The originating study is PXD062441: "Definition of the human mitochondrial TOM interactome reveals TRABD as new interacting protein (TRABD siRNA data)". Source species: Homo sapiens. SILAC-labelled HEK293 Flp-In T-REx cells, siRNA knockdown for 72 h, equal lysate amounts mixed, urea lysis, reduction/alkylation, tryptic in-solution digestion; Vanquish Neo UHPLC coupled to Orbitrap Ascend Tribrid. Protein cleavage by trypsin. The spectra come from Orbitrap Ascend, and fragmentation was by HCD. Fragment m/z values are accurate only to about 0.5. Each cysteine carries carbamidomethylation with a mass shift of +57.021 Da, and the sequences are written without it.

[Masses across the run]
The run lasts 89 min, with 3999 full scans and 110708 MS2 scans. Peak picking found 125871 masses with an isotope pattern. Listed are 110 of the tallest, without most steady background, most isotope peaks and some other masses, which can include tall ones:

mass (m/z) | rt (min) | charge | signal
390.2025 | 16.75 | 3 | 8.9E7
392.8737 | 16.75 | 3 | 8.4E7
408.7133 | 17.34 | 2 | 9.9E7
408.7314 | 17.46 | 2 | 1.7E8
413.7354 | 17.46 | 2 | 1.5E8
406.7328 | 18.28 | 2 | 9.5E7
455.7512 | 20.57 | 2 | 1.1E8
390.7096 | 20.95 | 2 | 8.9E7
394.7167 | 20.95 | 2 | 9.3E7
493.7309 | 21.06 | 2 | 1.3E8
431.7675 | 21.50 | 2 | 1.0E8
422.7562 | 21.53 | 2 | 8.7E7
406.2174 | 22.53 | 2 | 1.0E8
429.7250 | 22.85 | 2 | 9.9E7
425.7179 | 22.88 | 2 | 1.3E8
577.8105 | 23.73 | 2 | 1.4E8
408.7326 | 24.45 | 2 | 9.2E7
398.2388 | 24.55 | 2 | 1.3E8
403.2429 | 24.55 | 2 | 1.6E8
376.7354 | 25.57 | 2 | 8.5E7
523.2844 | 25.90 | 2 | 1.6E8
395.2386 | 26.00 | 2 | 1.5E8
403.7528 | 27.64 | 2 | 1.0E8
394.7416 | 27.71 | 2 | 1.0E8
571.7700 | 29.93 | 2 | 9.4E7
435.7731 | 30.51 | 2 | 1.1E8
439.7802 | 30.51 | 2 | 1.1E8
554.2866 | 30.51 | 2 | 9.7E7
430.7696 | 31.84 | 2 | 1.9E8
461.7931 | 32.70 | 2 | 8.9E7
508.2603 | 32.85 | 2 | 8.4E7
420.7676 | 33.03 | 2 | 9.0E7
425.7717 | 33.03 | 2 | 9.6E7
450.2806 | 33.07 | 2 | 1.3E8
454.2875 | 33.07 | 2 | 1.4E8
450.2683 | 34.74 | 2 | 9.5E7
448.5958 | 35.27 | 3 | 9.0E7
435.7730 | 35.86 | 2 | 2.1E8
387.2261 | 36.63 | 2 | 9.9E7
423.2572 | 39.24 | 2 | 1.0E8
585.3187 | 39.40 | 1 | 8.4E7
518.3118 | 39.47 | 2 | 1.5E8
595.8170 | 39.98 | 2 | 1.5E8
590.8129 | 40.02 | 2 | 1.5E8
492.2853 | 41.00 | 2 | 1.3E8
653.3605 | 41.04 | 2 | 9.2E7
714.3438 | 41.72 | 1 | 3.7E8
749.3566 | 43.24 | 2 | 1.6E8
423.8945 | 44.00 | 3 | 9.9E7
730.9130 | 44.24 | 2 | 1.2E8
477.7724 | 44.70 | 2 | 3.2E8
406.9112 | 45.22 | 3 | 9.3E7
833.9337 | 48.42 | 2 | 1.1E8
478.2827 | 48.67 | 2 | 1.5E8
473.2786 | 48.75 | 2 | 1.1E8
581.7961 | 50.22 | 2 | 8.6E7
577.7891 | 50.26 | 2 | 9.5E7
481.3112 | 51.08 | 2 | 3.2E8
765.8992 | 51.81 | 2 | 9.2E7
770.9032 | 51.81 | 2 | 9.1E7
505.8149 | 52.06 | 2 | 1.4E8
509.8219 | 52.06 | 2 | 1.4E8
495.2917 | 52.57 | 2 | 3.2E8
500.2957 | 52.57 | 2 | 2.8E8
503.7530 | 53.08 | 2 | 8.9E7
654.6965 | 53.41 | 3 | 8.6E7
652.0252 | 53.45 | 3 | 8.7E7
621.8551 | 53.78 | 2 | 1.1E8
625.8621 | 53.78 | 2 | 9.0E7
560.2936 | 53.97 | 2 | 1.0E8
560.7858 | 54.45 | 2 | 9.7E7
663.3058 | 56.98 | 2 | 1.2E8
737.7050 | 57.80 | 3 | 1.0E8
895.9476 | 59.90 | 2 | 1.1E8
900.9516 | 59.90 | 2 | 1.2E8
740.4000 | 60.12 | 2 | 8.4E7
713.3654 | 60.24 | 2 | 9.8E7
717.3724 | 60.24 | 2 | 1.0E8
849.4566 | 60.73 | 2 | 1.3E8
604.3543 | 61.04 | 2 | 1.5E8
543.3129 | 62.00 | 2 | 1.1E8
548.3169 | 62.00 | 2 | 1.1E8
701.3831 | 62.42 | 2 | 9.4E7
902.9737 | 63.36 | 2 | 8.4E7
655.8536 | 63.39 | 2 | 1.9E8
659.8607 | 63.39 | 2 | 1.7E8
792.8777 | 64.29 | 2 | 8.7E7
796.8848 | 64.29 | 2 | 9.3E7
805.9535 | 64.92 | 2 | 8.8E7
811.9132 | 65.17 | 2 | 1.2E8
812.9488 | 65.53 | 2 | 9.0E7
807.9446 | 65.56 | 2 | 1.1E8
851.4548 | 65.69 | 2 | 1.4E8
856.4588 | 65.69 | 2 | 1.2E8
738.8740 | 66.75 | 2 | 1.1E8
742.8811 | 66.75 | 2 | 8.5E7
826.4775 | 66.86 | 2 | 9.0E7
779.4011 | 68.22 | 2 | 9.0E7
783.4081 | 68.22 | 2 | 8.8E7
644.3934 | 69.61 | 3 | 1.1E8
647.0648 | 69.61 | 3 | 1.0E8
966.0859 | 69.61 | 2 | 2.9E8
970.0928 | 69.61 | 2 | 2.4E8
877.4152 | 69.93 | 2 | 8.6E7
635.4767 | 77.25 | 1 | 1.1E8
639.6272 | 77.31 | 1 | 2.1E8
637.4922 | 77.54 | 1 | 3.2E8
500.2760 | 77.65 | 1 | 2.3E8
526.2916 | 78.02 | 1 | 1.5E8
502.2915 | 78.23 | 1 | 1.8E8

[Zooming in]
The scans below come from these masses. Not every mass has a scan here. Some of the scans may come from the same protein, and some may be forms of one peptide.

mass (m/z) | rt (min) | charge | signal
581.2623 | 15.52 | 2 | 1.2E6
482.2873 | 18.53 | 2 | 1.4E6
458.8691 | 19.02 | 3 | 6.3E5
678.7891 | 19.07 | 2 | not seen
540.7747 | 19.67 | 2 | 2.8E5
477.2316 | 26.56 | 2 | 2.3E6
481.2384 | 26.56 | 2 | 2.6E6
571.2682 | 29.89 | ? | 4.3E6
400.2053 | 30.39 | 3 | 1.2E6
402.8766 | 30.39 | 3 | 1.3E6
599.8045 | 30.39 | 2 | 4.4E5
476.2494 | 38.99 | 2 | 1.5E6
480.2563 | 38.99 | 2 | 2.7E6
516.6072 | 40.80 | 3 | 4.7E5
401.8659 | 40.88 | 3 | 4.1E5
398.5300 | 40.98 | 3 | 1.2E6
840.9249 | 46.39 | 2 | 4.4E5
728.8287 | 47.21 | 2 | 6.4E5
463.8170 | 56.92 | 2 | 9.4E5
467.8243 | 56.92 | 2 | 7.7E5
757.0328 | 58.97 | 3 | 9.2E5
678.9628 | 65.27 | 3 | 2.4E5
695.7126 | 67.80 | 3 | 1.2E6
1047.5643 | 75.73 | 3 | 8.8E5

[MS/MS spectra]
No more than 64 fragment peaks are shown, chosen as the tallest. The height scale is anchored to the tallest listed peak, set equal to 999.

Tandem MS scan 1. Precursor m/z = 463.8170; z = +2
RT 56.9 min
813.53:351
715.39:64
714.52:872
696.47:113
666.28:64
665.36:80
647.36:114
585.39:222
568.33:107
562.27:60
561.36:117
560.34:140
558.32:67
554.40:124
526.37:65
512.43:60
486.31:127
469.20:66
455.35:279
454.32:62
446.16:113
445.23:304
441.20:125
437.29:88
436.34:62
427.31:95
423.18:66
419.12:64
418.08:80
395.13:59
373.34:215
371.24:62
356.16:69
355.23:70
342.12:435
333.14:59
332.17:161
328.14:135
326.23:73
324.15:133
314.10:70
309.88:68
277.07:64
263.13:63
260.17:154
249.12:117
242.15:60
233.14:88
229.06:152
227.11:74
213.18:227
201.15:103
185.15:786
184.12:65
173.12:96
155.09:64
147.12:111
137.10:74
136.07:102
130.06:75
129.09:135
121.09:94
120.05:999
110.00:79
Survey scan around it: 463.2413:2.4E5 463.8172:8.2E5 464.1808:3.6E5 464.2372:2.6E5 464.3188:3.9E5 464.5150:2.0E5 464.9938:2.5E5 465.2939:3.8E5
Possible peptides:
1. IVEVLLIK: 0.99
Protein: RNA binding motif protein, X-linked-like-1 (RBMXL1, Q96E39)
Annotation: 129.09 -> y1-18, 147.12 -> y1, 185.15 -> a2, 213.18 -> b2, 242.15 -> y2-18, 260.17 -> y2, 314.10 -> a3, 324.15 -> b3-18, 342.12 -> b3, 355.23 -> y3-18, 373.34 -> y3, 423.18 -> b4-18, 441.20 -> b4, 486.31 -> y4, 526.37 -> a5, 554.40 -> b5, 585.39 -> y5, 696.47 -> y6-18, 714.52 -> y6, 715.39 -> y6+i, 813.53 -> y7

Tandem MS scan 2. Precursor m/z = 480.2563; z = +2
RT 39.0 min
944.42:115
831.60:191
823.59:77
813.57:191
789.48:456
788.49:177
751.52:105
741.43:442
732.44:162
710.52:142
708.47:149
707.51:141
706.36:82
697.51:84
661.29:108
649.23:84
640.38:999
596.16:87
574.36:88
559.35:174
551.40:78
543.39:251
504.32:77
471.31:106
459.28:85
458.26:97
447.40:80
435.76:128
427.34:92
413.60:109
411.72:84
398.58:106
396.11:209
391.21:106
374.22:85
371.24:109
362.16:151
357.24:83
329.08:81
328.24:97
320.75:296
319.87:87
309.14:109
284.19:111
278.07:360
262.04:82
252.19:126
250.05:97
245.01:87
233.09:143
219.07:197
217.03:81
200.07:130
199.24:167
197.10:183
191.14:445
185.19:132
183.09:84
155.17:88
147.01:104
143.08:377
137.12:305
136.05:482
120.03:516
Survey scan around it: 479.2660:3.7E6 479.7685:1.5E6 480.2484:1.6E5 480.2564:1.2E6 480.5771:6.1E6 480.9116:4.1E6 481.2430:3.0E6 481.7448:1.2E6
Possible peptides:
1. AFTPFSGPK(+8.01): 0.99
Protein: Xaa-Pro dipeptidase (PEPD, P12955)
Annotation: 120.03 -> imm F, 155.17 -> y1, 191.14 -> a2, 219.07 -> b2, 252.19 -> y2, 309.14 -> y3, 320.75 -> y6^2, 371.24 -> y7^2, 396.11 -> y4, 471.31 -> precursor-18^2, 543.39 -> y5, 640.38 -> y6, 708.47 -> b7, 741.43 -> y7

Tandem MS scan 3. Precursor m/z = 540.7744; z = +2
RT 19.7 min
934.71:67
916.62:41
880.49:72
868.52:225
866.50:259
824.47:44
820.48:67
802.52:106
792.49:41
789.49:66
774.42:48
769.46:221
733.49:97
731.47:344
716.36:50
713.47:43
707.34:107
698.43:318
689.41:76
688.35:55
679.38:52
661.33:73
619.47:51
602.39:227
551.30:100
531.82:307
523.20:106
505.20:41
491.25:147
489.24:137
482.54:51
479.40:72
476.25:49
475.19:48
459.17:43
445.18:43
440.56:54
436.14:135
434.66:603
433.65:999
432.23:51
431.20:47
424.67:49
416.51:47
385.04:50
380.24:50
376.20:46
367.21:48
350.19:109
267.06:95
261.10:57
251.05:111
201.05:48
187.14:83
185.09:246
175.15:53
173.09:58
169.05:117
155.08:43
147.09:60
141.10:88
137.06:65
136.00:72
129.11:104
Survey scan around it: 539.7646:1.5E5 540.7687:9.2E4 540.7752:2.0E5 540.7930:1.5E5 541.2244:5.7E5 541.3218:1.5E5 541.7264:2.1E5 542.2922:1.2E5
Possible peptides:
1. VDPAFDK(+8.01)DR(+10.01): 0.99
Protein: Mitochondrial import inner membrane translocase subunit TIM44 (TIMM44, O43615)
Annotation: 185.09 -> y1, 187.14 -> a2, 433.65 -> y7^2, 491.25 -> y8^2, 531.82 -> precursor-18^2, 551.30 -> y4, 698.43 -> y5, 769.46 -> y6, 866.50 -> y7

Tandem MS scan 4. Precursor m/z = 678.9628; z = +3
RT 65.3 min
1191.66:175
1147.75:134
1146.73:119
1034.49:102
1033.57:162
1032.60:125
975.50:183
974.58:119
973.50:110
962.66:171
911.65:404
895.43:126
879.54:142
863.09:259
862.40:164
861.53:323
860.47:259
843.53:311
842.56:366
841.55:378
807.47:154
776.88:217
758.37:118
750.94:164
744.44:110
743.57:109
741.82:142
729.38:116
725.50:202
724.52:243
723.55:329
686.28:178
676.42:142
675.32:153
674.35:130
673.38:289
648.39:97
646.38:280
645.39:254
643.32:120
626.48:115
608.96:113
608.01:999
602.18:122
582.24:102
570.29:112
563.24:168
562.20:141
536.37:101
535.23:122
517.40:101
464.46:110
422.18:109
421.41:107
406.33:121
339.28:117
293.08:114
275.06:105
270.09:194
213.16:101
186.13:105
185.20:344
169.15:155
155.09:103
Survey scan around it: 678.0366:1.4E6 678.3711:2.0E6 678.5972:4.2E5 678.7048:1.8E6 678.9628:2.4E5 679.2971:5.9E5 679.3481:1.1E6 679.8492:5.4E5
Possible peptides:
1. EYELESLFEHYCYSR(+10.01): 0.99
Protein: Xaa-Pro dipeptidase (PEPD, P12955)
Annotation: 185.20 -> y1, 275.06 -> b2-18, 293.08 -> b2, 422.18 -> b3, 535.23 -> b4, 686.28 -> y10^2, 750.94 -> y11^2, 758.37 -> y5, 807.47 -> y12^2, 895.43 -> y6

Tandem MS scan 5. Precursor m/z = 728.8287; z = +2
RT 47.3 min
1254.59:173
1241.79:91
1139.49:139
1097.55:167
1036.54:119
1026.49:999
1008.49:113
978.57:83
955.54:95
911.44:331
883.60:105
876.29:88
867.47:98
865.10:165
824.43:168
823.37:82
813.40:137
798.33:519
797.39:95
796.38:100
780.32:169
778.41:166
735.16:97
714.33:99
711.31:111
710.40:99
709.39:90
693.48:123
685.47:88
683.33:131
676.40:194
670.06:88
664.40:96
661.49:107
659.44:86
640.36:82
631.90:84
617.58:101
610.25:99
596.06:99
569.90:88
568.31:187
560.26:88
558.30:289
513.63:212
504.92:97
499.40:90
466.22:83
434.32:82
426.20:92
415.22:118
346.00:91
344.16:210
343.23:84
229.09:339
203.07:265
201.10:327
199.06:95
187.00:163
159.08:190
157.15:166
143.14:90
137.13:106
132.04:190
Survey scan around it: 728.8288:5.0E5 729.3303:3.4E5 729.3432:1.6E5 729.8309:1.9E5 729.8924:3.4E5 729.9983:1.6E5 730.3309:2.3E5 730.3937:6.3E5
Possible peptides:
1. SDNK(+8.01)DDDIDIDAI: 0.99
Protein: Eukaryotic translation initiation factor 5 (EIF5, P55010)
Annotation: 132.04 -> y1, 203.07 -> b2 or y2, 568.31 -> b5, 659.44 -> y6, 683.33 -> b6, 685.47 -> y12^2, 780.32 -> b7-18, 798.33 -> b7, 911.44 -> b8, 1008.49 -> b9-18, 1026.49 -> b9, 1139.49 -> b10, 1254.59 -> y11 or b11

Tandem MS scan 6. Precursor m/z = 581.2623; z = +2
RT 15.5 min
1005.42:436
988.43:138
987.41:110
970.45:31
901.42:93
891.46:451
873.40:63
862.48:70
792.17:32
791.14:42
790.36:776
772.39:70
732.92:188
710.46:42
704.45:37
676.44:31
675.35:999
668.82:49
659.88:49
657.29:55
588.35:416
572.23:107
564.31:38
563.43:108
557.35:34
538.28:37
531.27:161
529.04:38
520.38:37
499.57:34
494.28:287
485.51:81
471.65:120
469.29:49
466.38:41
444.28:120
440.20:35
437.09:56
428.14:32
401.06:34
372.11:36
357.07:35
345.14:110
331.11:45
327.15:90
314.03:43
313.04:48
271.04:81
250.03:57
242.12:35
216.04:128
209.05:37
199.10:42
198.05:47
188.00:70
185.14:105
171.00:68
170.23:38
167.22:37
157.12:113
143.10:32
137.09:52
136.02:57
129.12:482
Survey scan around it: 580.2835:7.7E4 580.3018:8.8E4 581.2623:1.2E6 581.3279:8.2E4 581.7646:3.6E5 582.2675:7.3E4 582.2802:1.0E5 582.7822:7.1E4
Possible peptides:
1. GVNTDSGSVCR(+10.01): 0.99
Protein: Xaa-Pro dipeptidase (PEPD, P12955)
Annotation: 129.12 -> a2, 157.12 -> b2, 167.22 -> y1-18, 185.14 -> y1, 271.04 -> b3, 327.15 -> y2-18, 345.14 -> y2, 372.11 -> b4, 444.28 -> y3, 469.29 -> b5-18, 494.28 -> y9-18^2, 531.27 -> y4, 572.23 -> precursor-18^2, 588.35 -> y5, 657.29 -> y6-18, 675.35 -> y6, 676.44 -> y6+i, 772.39 -> y7-18, 790.36 -> y7, 873.40 -> y8-18, 891.46 -> y8, 987.41 -> y9-18, 988.43 -> y9-17, 1005.42 -> y9

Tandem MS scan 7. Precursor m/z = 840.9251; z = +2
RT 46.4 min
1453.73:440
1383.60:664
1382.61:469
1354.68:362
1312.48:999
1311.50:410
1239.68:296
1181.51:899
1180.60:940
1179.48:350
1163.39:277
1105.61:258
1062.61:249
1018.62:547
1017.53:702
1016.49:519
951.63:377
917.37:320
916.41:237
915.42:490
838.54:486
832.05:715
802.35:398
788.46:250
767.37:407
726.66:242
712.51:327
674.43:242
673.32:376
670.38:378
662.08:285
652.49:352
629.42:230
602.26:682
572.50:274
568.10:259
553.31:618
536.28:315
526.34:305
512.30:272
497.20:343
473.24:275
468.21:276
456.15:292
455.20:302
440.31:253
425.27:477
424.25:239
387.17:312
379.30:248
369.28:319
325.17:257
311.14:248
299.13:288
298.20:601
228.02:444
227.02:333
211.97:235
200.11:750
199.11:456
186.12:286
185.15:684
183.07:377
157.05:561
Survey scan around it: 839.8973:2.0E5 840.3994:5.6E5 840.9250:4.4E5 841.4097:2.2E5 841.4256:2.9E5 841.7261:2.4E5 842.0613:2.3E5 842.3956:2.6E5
Possible peptides:
1. QVVDCQLADVNNIGK(+8.01): 0.99
Protein: Cytosol aminopeptidase (LAP3, P28838)
Annotation: 200.11 -> a2, 228.02 -> b2, 325.17 -> y3, 424.25 -> b4-18, 553.31 -> y5, 602.26 -> b5, 652.49 -> y6, 767.37 -> y7, 832.05 -> precursor-18^2, 838.54 -> y8, 951.63 -> y9, 1062.61 -> y10-17, 1239.68 -> y11, 1354.68 -> y12, 1453.73 -> y13

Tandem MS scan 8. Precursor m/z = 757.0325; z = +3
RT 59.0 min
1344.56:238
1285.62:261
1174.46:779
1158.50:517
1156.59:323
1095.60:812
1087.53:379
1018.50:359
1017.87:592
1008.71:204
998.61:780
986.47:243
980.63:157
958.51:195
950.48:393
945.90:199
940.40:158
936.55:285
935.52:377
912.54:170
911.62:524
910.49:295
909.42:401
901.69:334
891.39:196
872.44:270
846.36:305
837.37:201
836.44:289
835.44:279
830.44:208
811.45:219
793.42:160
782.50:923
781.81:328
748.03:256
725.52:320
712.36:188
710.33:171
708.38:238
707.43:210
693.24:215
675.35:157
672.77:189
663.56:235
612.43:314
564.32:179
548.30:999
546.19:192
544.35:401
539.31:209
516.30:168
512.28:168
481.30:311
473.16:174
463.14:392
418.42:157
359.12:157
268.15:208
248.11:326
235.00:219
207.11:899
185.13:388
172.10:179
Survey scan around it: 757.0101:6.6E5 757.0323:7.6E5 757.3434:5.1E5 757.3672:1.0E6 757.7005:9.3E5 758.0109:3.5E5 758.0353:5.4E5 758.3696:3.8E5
Possible peptides:
1. EK(+8.01)PSYDTETDPSEGLMNVLK(+8.01): 0.99
Protein: Calcyclin-binding protein (CACYBP, Q9HB71)
Annotation: 268.15 -> y2, 481.30 -> y4, 539.31 -> y10-18^2, 548.30 -> y10^2, 612.43 -> y5, 707.43 -> y6-18, 710.33 -> b6-18, 725.52 -> y6, 782.50 -> y7, 811.45 -> b7-18, 911.62 -> y8, 912.54 -> y8+i, 940.40 -> b8-18, 958.51 -> b8, 980.63 -> y9-18, 998.61 -> y9, 1095.60 -> y10, 1174.46 -> b10

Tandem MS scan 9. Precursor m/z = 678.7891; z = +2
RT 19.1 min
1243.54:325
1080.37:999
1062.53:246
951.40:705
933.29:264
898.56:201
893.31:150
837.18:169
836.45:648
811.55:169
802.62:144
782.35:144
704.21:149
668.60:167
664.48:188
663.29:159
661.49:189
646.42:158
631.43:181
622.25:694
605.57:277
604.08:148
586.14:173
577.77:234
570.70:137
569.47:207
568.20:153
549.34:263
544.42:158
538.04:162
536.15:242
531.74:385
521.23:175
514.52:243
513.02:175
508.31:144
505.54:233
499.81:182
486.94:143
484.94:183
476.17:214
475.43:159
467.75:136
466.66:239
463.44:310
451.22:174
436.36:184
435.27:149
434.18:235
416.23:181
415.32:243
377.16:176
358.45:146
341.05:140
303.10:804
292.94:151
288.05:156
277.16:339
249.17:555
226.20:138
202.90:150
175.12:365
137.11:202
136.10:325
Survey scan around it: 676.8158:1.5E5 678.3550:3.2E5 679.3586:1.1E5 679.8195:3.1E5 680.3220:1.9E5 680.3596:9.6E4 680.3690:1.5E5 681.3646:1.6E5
Possible peptides:
1. IYEDGDDDMKR: 0.99
Protein: Calcyclin-binding protein (CACYBP, Q9HB71)
Annotation: 136.10 -> imm Y, 175.12 -> y1, 249.17 -> a2, 277.16 -> b2, 303.10 -> y2, 434.18 -> y3, 476.17 -> y8^2, 521.23 -> b4, 549.34 -> y4, 622.25 -> y10^2, 664.48 -> y5, 836.45 -> y7, 933.29 -> y8-18, 951.40 -> y8, 1080.37 -> y9, 1243.54 -> y10

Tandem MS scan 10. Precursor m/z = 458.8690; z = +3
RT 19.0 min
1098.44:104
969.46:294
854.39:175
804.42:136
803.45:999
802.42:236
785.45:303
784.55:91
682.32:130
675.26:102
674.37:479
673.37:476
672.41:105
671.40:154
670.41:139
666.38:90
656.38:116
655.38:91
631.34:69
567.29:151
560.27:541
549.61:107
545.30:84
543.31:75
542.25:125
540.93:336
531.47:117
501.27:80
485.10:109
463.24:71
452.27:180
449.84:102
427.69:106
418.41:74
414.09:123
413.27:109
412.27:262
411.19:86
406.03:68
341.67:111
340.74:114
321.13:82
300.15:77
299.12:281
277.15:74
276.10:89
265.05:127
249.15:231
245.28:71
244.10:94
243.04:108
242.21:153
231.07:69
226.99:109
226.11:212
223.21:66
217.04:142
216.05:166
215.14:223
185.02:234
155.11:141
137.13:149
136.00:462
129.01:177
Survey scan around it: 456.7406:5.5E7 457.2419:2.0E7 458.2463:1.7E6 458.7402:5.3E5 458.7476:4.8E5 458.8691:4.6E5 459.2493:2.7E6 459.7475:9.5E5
Compared with scan 9, this peptide measures about 18.02 Da heavier. Shared peaks include scan 9's b2. Moved by the same mass: scan 9's y2 to 321.13, y3 to 452.27, y4 to 567.29, y5 to 682.32, y7 to 854.39.
Possible peptides:
1. IYEDGDDDMK(+8.01)R(+10.01): 0.99
Protein: Calcyclin-binding protein (CACYBP, Q9HB71)
Annotation: 136.00 -> imm Y, 185.02 -> y1, 249.15 -> a2, 277.15 -> b2, 321.13 -> y2, 427.69 -> y7^2, 452.27 -> y3, 485.10 -> y8^2, 540.93 -> y9-18^2, 549.61 -> y9^2, 560.27 -> b5-18, 567.29 -> y4, 631.34 -> y10^2, 682.32 -> y5, 854.39 -> y7, 969.46 -> y8, 1098.44 -> y9

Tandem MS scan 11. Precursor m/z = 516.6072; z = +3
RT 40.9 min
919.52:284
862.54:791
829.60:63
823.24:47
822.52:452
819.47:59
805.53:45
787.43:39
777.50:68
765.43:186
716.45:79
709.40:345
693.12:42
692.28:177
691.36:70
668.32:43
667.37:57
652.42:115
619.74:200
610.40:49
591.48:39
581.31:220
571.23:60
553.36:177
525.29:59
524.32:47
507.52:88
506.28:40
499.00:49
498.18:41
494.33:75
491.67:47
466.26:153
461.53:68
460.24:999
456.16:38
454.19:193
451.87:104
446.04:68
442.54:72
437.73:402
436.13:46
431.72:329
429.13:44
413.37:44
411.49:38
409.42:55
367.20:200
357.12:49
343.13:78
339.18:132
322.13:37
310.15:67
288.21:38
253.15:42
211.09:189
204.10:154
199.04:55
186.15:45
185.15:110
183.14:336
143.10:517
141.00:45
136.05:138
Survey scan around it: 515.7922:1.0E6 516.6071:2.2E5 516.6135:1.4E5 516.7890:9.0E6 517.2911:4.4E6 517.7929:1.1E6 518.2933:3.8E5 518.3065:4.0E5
Possible peptides:
1. LVPPPEETYSLHR(+10.01): 0.35
2. other: 0.65
Protein: Atypical kinase COQ8A, mitochondrial (COQ8A, Q8NI60), if the peptide is right
Annotation: 136.05 -> imm Y, 185.15 -> y1, 204.10 -> b4^2, 310.15 -> b3, 322.13 -> y2, 571.23 -> y9^2, 619.74 -> y10^2, 667.37 -> y5-18

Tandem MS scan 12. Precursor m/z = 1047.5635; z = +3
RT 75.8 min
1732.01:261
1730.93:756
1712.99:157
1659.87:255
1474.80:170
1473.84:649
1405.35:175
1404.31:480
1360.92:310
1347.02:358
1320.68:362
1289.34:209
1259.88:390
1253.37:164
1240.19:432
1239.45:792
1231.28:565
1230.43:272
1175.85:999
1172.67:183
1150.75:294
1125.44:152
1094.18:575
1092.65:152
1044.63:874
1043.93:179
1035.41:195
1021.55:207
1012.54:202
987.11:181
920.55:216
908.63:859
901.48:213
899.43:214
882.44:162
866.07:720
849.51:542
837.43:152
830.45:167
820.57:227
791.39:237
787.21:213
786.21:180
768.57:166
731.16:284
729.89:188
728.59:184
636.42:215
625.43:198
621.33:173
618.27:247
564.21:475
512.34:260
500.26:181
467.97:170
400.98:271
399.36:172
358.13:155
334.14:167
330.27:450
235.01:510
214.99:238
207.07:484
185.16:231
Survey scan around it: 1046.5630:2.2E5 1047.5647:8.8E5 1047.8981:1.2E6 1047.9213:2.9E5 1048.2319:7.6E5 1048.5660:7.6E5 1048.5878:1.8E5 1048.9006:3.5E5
Possible peptides:
1. YAVDDVQYVDEIASVLTSQK(+8.01)PSVLLTLR(+10.01): 0.99
Protein: Xaa-Pro dipeptidase (PEPD, P12955)
Annotation: 185.16 -> y1, 207.07 -> a2, 235.01 -> b2, 334.14 -> b3, 399.36 -> y3, 512.34 -> y4, 564.21 -> b5, 625.43 -> y5, 729.89 -> y20^3, 787.21 -> y14^2, 791.39 -> b7, 830.45 -> y15^2, 866.07 -> y16^2, 908.63 -> y8, 987.11 -> y18^2, 1035.41 -> b9-18, 1044.63 -> y9, 1094.18 -> y20^2, 1172.67 -> y10, 1175.85 -> y21^2, 1239.45 -> y22^2, 1259.88 -> y11, 1289.34 -> y23^2, 1347.02 -> y24^2, 1360.92 -> y12, 1404.31 -> y25^2, 1473.84 -> y13, 1474.80 -> y13+i, 1659.87 -> y15, 1712.99 -> y16-18, 1730.93 -> y16, 1732.01 -> y16+i

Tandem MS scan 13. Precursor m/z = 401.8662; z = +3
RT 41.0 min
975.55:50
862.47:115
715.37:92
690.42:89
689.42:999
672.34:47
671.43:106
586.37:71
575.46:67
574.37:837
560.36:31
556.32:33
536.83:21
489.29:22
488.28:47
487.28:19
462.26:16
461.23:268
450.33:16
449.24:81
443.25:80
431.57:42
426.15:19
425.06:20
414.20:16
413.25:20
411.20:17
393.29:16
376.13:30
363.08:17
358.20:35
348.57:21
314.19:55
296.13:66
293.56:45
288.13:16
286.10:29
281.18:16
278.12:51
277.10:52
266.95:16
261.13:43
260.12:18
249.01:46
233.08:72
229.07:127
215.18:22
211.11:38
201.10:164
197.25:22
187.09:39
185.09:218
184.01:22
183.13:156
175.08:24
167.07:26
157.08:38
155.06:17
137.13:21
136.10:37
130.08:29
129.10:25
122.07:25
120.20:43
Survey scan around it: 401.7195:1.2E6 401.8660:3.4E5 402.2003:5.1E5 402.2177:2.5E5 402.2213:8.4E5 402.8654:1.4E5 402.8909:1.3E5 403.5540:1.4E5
Possible peptides:
1. MPLFEHYTR(+10.01): 0.99
Protein: Cytosol aminopeptidase (LAP3, P28838)
Annotation: 120.20 -> imm F, 136.10 -> imm Y, 185.09 -> y1, 201.10 -> a2, 211.11 -> b2-18, 229.07 -> b2, 286.10 -> y2, 314.19 -> a3, 449.24 -> y3, 450.33 -> y3+i, 488.28 -> y7^2, 536.83 -> y8^2, 586.37 -> y4, 715.37 -> y5, 862.47 -> y6, 975.55 -> y7

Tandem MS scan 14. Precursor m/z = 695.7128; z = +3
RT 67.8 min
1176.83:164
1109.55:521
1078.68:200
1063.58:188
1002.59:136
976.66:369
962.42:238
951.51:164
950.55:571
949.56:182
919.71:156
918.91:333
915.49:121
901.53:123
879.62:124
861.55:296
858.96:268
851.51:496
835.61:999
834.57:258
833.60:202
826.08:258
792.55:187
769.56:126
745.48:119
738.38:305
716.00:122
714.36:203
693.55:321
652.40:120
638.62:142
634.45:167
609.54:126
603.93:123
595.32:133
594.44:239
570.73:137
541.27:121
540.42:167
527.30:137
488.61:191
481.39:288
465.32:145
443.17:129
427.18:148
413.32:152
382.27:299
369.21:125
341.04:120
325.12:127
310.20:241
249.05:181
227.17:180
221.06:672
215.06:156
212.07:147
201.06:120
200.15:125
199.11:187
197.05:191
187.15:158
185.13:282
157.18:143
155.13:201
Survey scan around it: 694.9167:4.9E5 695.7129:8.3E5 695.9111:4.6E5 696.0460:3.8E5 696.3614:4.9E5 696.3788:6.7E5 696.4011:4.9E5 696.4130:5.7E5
Possible peptides:
1. TFYGLHQDFPSVVLVGLGK(+8.01): 0.99
Protein: Cytosol aminopeptidase (LAP3, P28838)
Annotation: 155.13 -> y1, 212.07 -> y2, 221.06 -> a2, 325.12 -> y3, 382.27 -> y4, 481.39 -> y5, 594.44 -> y6, 603.93 -> b10^2, 693.55 -> y7, 792.55 -> y8, 879.62 -> y9, 918.91 -> y17^2, 962.42 -> b8, 976.66 -> y10, 1109.55 -> b9

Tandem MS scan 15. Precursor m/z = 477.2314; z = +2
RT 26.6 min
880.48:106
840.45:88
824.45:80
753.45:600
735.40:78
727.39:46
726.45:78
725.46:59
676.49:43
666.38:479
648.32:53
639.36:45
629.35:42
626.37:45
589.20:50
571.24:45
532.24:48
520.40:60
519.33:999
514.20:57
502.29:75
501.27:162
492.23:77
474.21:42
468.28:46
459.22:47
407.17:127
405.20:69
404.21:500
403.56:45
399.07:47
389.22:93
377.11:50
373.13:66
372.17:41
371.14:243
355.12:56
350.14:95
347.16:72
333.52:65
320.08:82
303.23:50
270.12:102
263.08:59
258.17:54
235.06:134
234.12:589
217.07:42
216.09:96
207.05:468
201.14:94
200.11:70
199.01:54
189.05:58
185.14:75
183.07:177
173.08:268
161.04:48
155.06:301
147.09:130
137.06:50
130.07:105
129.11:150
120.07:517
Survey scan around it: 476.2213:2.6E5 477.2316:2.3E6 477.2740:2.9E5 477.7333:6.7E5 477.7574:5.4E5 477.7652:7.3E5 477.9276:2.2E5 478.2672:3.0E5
Possible peptides:
1. EASFDGISK: 0.99
Protein: Xaa-Pro dipeptidase (PEPD, P12955)
Annotation: 120.07 -> imm F, 129.11 -> y1-18, 147.09 -> y1, 173.08 -> a2, 183.07 -> b2-18, 201.14 -> b2, 216.09 -> y2-18, 234.12 -> y2, 270.12 -> b3-18, 347.16 -> y3, 404.21 -> y4, 405.20 -> y4+i, 468.28 -> precursor-18^2, 501.27 -> y5-18, 519.33 -> y5, 520.40 -> y5+i, 532.24 -> b5-18, 589.20 -> b6-18, 648.32 -> y6-18, 666.38 -> y6, 735.40 -> y7-18, 753.45 -> y7, 824.45 -> y8

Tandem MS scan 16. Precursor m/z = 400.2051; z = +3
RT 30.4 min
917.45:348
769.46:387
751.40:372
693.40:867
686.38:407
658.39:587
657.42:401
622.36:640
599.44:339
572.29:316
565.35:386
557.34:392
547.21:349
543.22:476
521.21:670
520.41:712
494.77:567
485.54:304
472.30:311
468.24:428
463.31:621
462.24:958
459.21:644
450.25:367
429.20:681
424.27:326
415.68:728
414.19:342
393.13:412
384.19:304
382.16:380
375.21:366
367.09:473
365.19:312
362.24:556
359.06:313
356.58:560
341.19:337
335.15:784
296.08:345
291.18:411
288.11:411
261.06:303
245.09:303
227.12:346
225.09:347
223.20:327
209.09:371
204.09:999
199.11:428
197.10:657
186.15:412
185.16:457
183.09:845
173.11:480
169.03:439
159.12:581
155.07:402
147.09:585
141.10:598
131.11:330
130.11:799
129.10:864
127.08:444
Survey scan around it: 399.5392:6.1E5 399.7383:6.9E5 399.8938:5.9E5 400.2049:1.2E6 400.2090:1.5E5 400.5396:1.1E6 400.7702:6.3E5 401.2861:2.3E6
Possible peptides:
1. LPASHATWMGK: 0.99
Protein: Xaa-Pro dipeptidase (PEPD, P12955)
Annotation: 129.10 -> y1-18, 147.09 -> y1, 159.12 -> imm W, 183.09 -> a2, 204.09 -> y2, 335.15 -> y3, 415.68 -> y7^2, 459.21 -> y8^2, 494.77 -> y9^2, 521.21 -> y4, 543.22 -> y10^2, 622.36 -> y5, 693.40 -> y6, 917.45 -> y8

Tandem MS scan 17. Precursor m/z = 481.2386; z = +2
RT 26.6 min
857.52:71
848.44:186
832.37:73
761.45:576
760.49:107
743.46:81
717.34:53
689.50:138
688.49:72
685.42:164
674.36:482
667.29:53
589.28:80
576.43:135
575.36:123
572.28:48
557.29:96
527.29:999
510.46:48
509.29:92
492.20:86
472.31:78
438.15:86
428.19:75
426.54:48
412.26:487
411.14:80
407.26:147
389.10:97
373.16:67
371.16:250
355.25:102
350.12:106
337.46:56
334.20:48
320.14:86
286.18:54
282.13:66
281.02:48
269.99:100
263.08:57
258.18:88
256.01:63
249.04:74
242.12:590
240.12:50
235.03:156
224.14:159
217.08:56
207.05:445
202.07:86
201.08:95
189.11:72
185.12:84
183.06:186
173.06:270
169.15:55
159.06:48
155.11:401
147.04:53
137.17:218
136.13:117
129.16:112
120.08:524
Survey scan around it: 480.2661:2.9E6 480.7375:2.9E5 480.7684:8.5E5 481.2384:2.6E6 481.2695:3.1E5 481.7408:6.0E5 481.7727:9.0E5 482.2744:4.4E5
Compared with scan 15, the neutral mass is about 8.01 Da heavier. Shared peaks include scan 15's b2. Shifted by that mass: scan 15's y1 to 155.11, y2 to 242.12, y3 to 355.25, y4 to 412.26, y5 to 527.29.
Possible peptides:
1. EASFDGISK(+8.01): 0.99
Protein: Xaa-Pro dipeptidase (PEPD, P12955)
Annotation: 120.08 -> imm F, 137.17 -> y1-18, 155.11 -> y1, 173.06 -> a2, 183.06 -> b2-18, 201.08 -> b2, 207.05 -> y4^2, 224.14 -> y2-18, 242.12 -> y2, 355.25 -> y3, 412.26 -> y4, 472.31 -> precursor-18^2, 509.29 -> y5-18, 527.29 -> y5, 589.28 -> b6-18, 674.36 -> y6, 761.45 -> y7, 832.37 -> y8

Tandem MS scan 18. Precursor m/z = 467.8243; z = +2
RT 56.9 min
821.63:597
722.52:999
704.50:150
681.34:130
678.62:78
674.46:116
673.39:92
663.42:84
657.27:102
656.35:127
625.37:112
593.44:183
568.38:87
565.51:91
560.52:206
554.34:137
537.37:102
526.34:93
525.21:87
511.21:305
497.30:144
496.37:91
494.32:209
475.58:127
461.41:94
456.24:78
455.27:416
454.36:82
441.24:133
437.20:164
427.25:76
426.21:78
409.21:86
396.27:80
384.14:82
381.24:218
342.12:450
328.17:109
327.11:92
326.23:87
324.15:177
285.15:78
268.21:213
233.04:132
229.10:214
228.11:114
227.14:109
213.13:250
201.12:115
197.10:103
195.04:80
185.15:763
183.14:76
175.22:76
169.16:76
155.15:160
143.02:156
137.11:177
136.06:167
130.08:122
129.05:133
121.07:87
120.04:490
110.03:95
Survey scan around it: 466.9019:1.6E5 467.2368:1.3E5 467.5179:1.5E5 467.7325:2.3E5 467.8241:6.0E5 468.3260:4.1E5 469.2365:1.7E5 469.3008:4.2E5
Against scan 1, this peptide measures about 8.01 Da heavier. The peaks in common include that scan's b2, b3, b4 and b5. Moved by the same mass: scan 1's y1 to 155.15, y2 to 268.21, y3 to 381.24, y4 to 494.32, y5 to 593.44.
Possible peptides:
1. IVEVLLIK(+8.01): 0.99
Protein: RNA binding motif protein, X-linked-like-1 (RBMXL1, Q96E39)
Annotation: 137.11 -> y1-18, 155.15 -> y1, 185.15 -> a2, 195.04 -> b2-18, 213.13 -> b2, 268.21 -> y2, 324.15 -> b3-18, 342.12 -> b3, 381.24 -> y3, 441.24 -> b4, 494.32 -> y4, 554.34 -> b5, 593.44 -> y5, 704.50 -> y6-18, 722.52 -> y6, 821.63 -> y7

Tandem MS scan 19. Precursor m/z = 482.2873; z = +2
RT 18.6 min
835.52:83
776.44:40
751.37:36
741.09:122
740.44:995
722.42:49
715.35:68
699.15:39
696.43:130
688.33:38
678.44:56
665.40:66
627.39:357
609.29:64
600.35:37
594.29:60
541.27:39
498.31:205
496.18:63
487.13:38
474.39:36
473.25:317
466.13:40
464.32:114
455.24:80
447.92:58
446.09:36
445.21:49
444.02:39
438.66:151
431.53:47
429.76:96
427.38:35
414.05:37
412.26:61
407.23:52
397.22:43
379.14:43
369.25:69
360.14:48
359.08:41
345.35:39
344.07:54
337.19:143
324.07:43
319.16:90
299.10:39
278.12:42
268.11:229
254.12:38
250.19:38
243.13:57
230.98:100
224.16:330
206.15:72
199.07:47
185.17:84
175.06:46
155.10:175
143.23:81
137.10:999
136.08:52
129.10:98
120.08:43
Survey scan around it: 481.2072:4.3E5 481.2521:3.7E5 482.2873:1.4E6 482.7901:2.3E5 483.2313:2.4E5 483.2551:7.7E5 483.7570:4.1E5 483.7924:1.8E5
Possible peptides:
1. SK(+8.01)IETEIK(+8.01): 0.99
Protein: Calcyclin-binding protein (CACYBP, Q9HB71)
Annotation: 137.10 -> y1-18, 155.10 -> y1, 206.15 -> b2-18, 224.16 -> b2, 268.11 -> y2, 319.16 -> b3-18, 337.19 -> b3, 397.22 -> y3, 429.76 -> y7-18^2, 438.66 -> y7^2, 473.25 -> precursor-18^2, 498.31 -> y4, 609.29 -> y5-18, 627.39 -> y5, 678.44 -> b6-18, 696.43 -> b6, 722.42 -> y6-18, 740.44 -> y6

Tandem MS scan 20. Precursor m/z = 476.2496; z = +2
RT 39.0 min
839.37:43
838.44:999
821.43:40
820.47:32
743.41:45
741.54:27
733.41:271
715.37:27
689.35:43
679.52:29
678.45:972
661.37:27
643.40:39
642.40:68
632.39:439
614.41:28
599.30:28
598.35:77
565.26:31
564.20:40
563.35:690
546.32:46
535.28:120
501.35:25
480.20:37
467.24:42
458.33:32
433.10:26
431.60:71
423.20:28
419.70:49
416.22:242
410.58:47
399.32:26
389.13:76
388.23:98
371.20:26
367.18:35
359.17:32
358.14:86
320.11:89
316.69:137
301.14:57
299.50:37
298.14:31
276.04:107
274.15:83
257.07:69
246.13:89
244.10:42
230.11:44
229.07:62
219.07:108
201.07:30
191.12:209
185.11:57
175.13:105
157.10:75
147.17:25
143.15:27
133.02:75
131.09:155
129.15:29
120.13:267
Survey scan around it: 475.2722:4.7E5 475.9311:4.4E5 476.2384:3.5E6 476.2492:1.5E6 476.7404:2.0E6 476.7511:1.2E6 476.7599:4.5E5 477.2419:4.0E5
Relative to scan 2, the neutral mass is about 8.01 Da lighter. Shared peaks include scan 2's b2. Moved by the same mass: that scan's y1 to 147.17, y2 to 244.10, y3 to 301.14, y4 to 388.23, y5 to 535.28.
Possible peptides:
1. AFTPFSGPK: 0.99
Protein: Xaa-Pro dipeptidase (PEPD, P12955)
Annotation: 120.13 -> imm F, 129.15 -> y1-18, 147.17 -> y1, 191.12 -> a2, 201.07 -> b2-18, 219.07 -> b2, 244.10 -> y2, 301.14 -> y3, 316.69 -> y6^2, 320.11 -> b3, 371.20 -> y4-17, 388.23 -> y4, 535.28 -> y5, 546.32 -> b5-18, 614.41 -> y6-18, 632.39 -> y6, 715.37 -> y7-18, 733.41 -> y7

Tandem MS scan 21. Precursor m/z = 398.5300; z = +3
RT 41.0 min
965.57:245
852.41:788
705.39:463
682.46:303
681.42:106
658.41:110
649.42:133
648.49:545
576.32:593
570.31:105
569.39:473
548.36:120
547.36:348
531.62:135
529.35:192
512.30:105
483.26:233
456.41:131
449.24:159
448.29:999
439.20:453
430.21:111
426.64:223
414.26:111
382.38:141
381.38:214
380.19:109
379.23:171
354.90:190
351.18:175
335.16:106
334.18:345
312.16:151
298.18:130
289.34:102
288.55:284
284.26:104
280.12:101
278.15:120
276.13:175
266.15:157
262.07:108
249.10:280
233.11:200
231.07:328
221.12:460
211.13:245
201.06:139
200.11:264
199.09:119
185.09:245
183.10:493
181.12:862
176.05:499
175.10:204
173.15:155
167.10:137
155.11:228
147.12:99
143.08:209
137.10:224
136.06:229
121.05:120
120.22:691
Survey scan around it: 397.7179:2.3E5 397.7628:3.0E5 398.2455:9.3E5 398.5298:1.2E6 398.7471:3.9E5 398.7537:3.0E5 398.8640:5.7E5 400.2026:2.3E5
Against scan 13, the neutral mass is about 10.01 Da lighter. Shifted by that mass: that scan's y1 to 175.10, y2 to 276.13, y3 to 439.20, y4 to 576.32, y5 to 705.39.
Possible peptides:
1. MPLFEHYTR: 0.99
Protein: Cytosol aminopeptidase (LAP3, P28838)
Annotation: 120.22 -> imm F, 136.06 -> imm Y, 175.10 -> y1, 211.13 -> b2-18, 276.13 -> y2, 426.64 -> y6^2, 439.20 -> y3, 483.26 -> y7^2, 576.32 -> y4, 705.39 -> y5, 852.41 -> y6, 965.57 -> y7

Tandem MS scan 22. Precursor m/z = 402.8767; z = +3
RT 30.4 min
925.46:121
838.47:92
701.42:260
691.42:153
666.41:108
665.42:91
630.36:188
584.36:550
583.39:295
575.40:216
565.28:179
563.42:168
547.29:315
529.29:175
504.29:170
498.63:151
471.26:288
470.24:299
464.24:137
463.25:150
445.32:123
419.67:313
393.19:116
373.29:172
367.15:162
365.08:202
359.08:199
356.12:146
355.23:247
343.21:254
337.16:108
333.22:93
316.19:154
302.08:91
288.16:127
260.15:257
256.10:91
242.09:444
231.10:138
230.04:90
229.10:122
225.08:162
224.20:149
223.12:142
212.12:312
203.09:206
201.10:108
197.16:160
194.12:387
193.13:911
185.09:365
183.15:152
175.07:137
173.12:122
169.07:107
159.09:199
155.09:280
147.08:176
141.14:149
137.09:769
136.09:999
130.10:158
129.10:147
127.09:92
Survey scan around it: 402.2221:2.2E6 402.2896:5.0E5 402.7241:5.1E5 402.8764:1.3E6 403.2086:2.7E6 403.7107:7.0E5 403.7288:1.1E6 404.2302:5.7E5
Against scan 16, this peptide measures about 8.01 Da heavier. Shifted by that mass: that scan's y1 to 155.09, y2 to 212.12, y3 to 343.21, y4 to 529.29, y5 to 630.36.
Possible peptides:
1. LPASHATWMGK(+8.01): 0.99
Protein: Xaa-Pro dipeptidase (PEPD, P12955)
Annotation: 155.09 -> y1, 159.09 -> imm W, 183.15 -> a2, 185.09 -> b4^2, 193.13 -> b2-18, 212.12 -> y2, 343.21 -> y3, 419.67 -> y7^2, 463.25 -> y8^2, 498.63 -> y9^2 or b9^2, 529.29 -> y4, 547.29 -> y10^2, 630.36 -> y5, 701.42 -> y6, 838.47 -> y7, 925.46 -> y8

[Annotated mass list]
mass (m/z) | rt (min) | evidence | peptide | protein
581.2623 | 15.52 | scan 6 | GVNTDSGSVCR(+10.01) | PEPD
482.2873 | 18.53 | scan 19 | SK(+8.01)IETEIK(+8.01) | CACYBP
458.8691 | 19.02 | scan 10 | IYEDGDDDMK(+8.01)R(+10.01) | CACYBP
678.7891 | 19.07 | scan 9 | IYEDGDDDMKR | CACYBP
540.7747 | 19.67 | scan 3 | VDPAFDK(+8.01)DR(+10.01) | TIMM44
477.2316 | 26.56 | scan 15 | EASFDGISK | PEPD
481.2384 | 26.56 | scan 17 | EASFDGISK(+8.01) | PEPD
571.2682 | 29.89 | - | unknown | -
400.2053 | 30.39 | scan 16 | LPASHATWMGK | PEPD
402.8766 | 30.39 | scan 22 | LPASHATWMGK(+8.01) | PEPD
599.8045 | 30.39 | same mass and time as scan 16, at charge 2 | LPASHATWMGK | PEPD
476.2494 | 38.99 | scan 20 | AFTPFSGPK | PEPD
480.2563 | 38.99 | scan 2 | AFTPFSGPK(+8.01) | PEPD
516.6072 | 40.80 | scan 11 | LVPPPEETYSLHR(+10.01) (only a guess) | COQ8A, if the peptide is right
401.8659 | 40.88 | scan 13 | MPLFEHYTR(+10.01) | LAP3
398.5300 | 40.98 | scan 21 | MPLFEHYTR | LAP3
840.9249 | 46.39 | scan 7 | QVVDCQLADVNNIGK(+8.01) | LAP3
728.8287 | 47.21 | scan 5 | SDNK(+8.01)DDDIDIDAI | EIF5
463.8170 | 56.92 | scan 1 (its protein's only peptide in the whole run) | IVEVLLIK | RBMXL1 (rests on one peptide)
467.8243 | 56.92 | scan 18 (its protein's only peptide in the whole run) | IVEVLLIK(+8.01) | RBMXL1 (rests on one peptide)
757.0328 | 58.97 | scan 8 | EK(+8.01)PSYDTETDPSEGLMNVLK(+8.01) | CACYBP
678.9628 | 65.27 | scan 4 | EYELESLFEHYCYSR(+10.01) | PEPD
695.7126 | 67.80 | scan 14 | TFYGLHQDFPSVVLVGLGK(+8.01) | LAP3
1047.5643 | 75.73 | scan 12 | YAVDDVQYVDEIASVLTSQK(+8.01)PSVLLTLR(+10.01) | PEPD

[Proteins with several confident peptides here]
- Scans 2, 4, 6, 12, 15, 16, 17, 20 and 22: 6 peptides of Xaa-Pro dipeptidase (PEPD, P12955). These scans cover residues 100-110, 121-168, 219-233 and 485-493 of its 493 residues.
- Scans 7, 13, 14 and 21: 3 peptides of Cytosol aminopeptidase (LAP3, P28838). These scans cover residues 85-103 and 432-455 of its 519 residues.
- Scans 8, 9, 10 and 19: 3 peptides of Calcyclin-binding protein (CACYBP, Q9HB71). These scans cover residues 34-41, 177-196 and 198-208 of its 228 residues.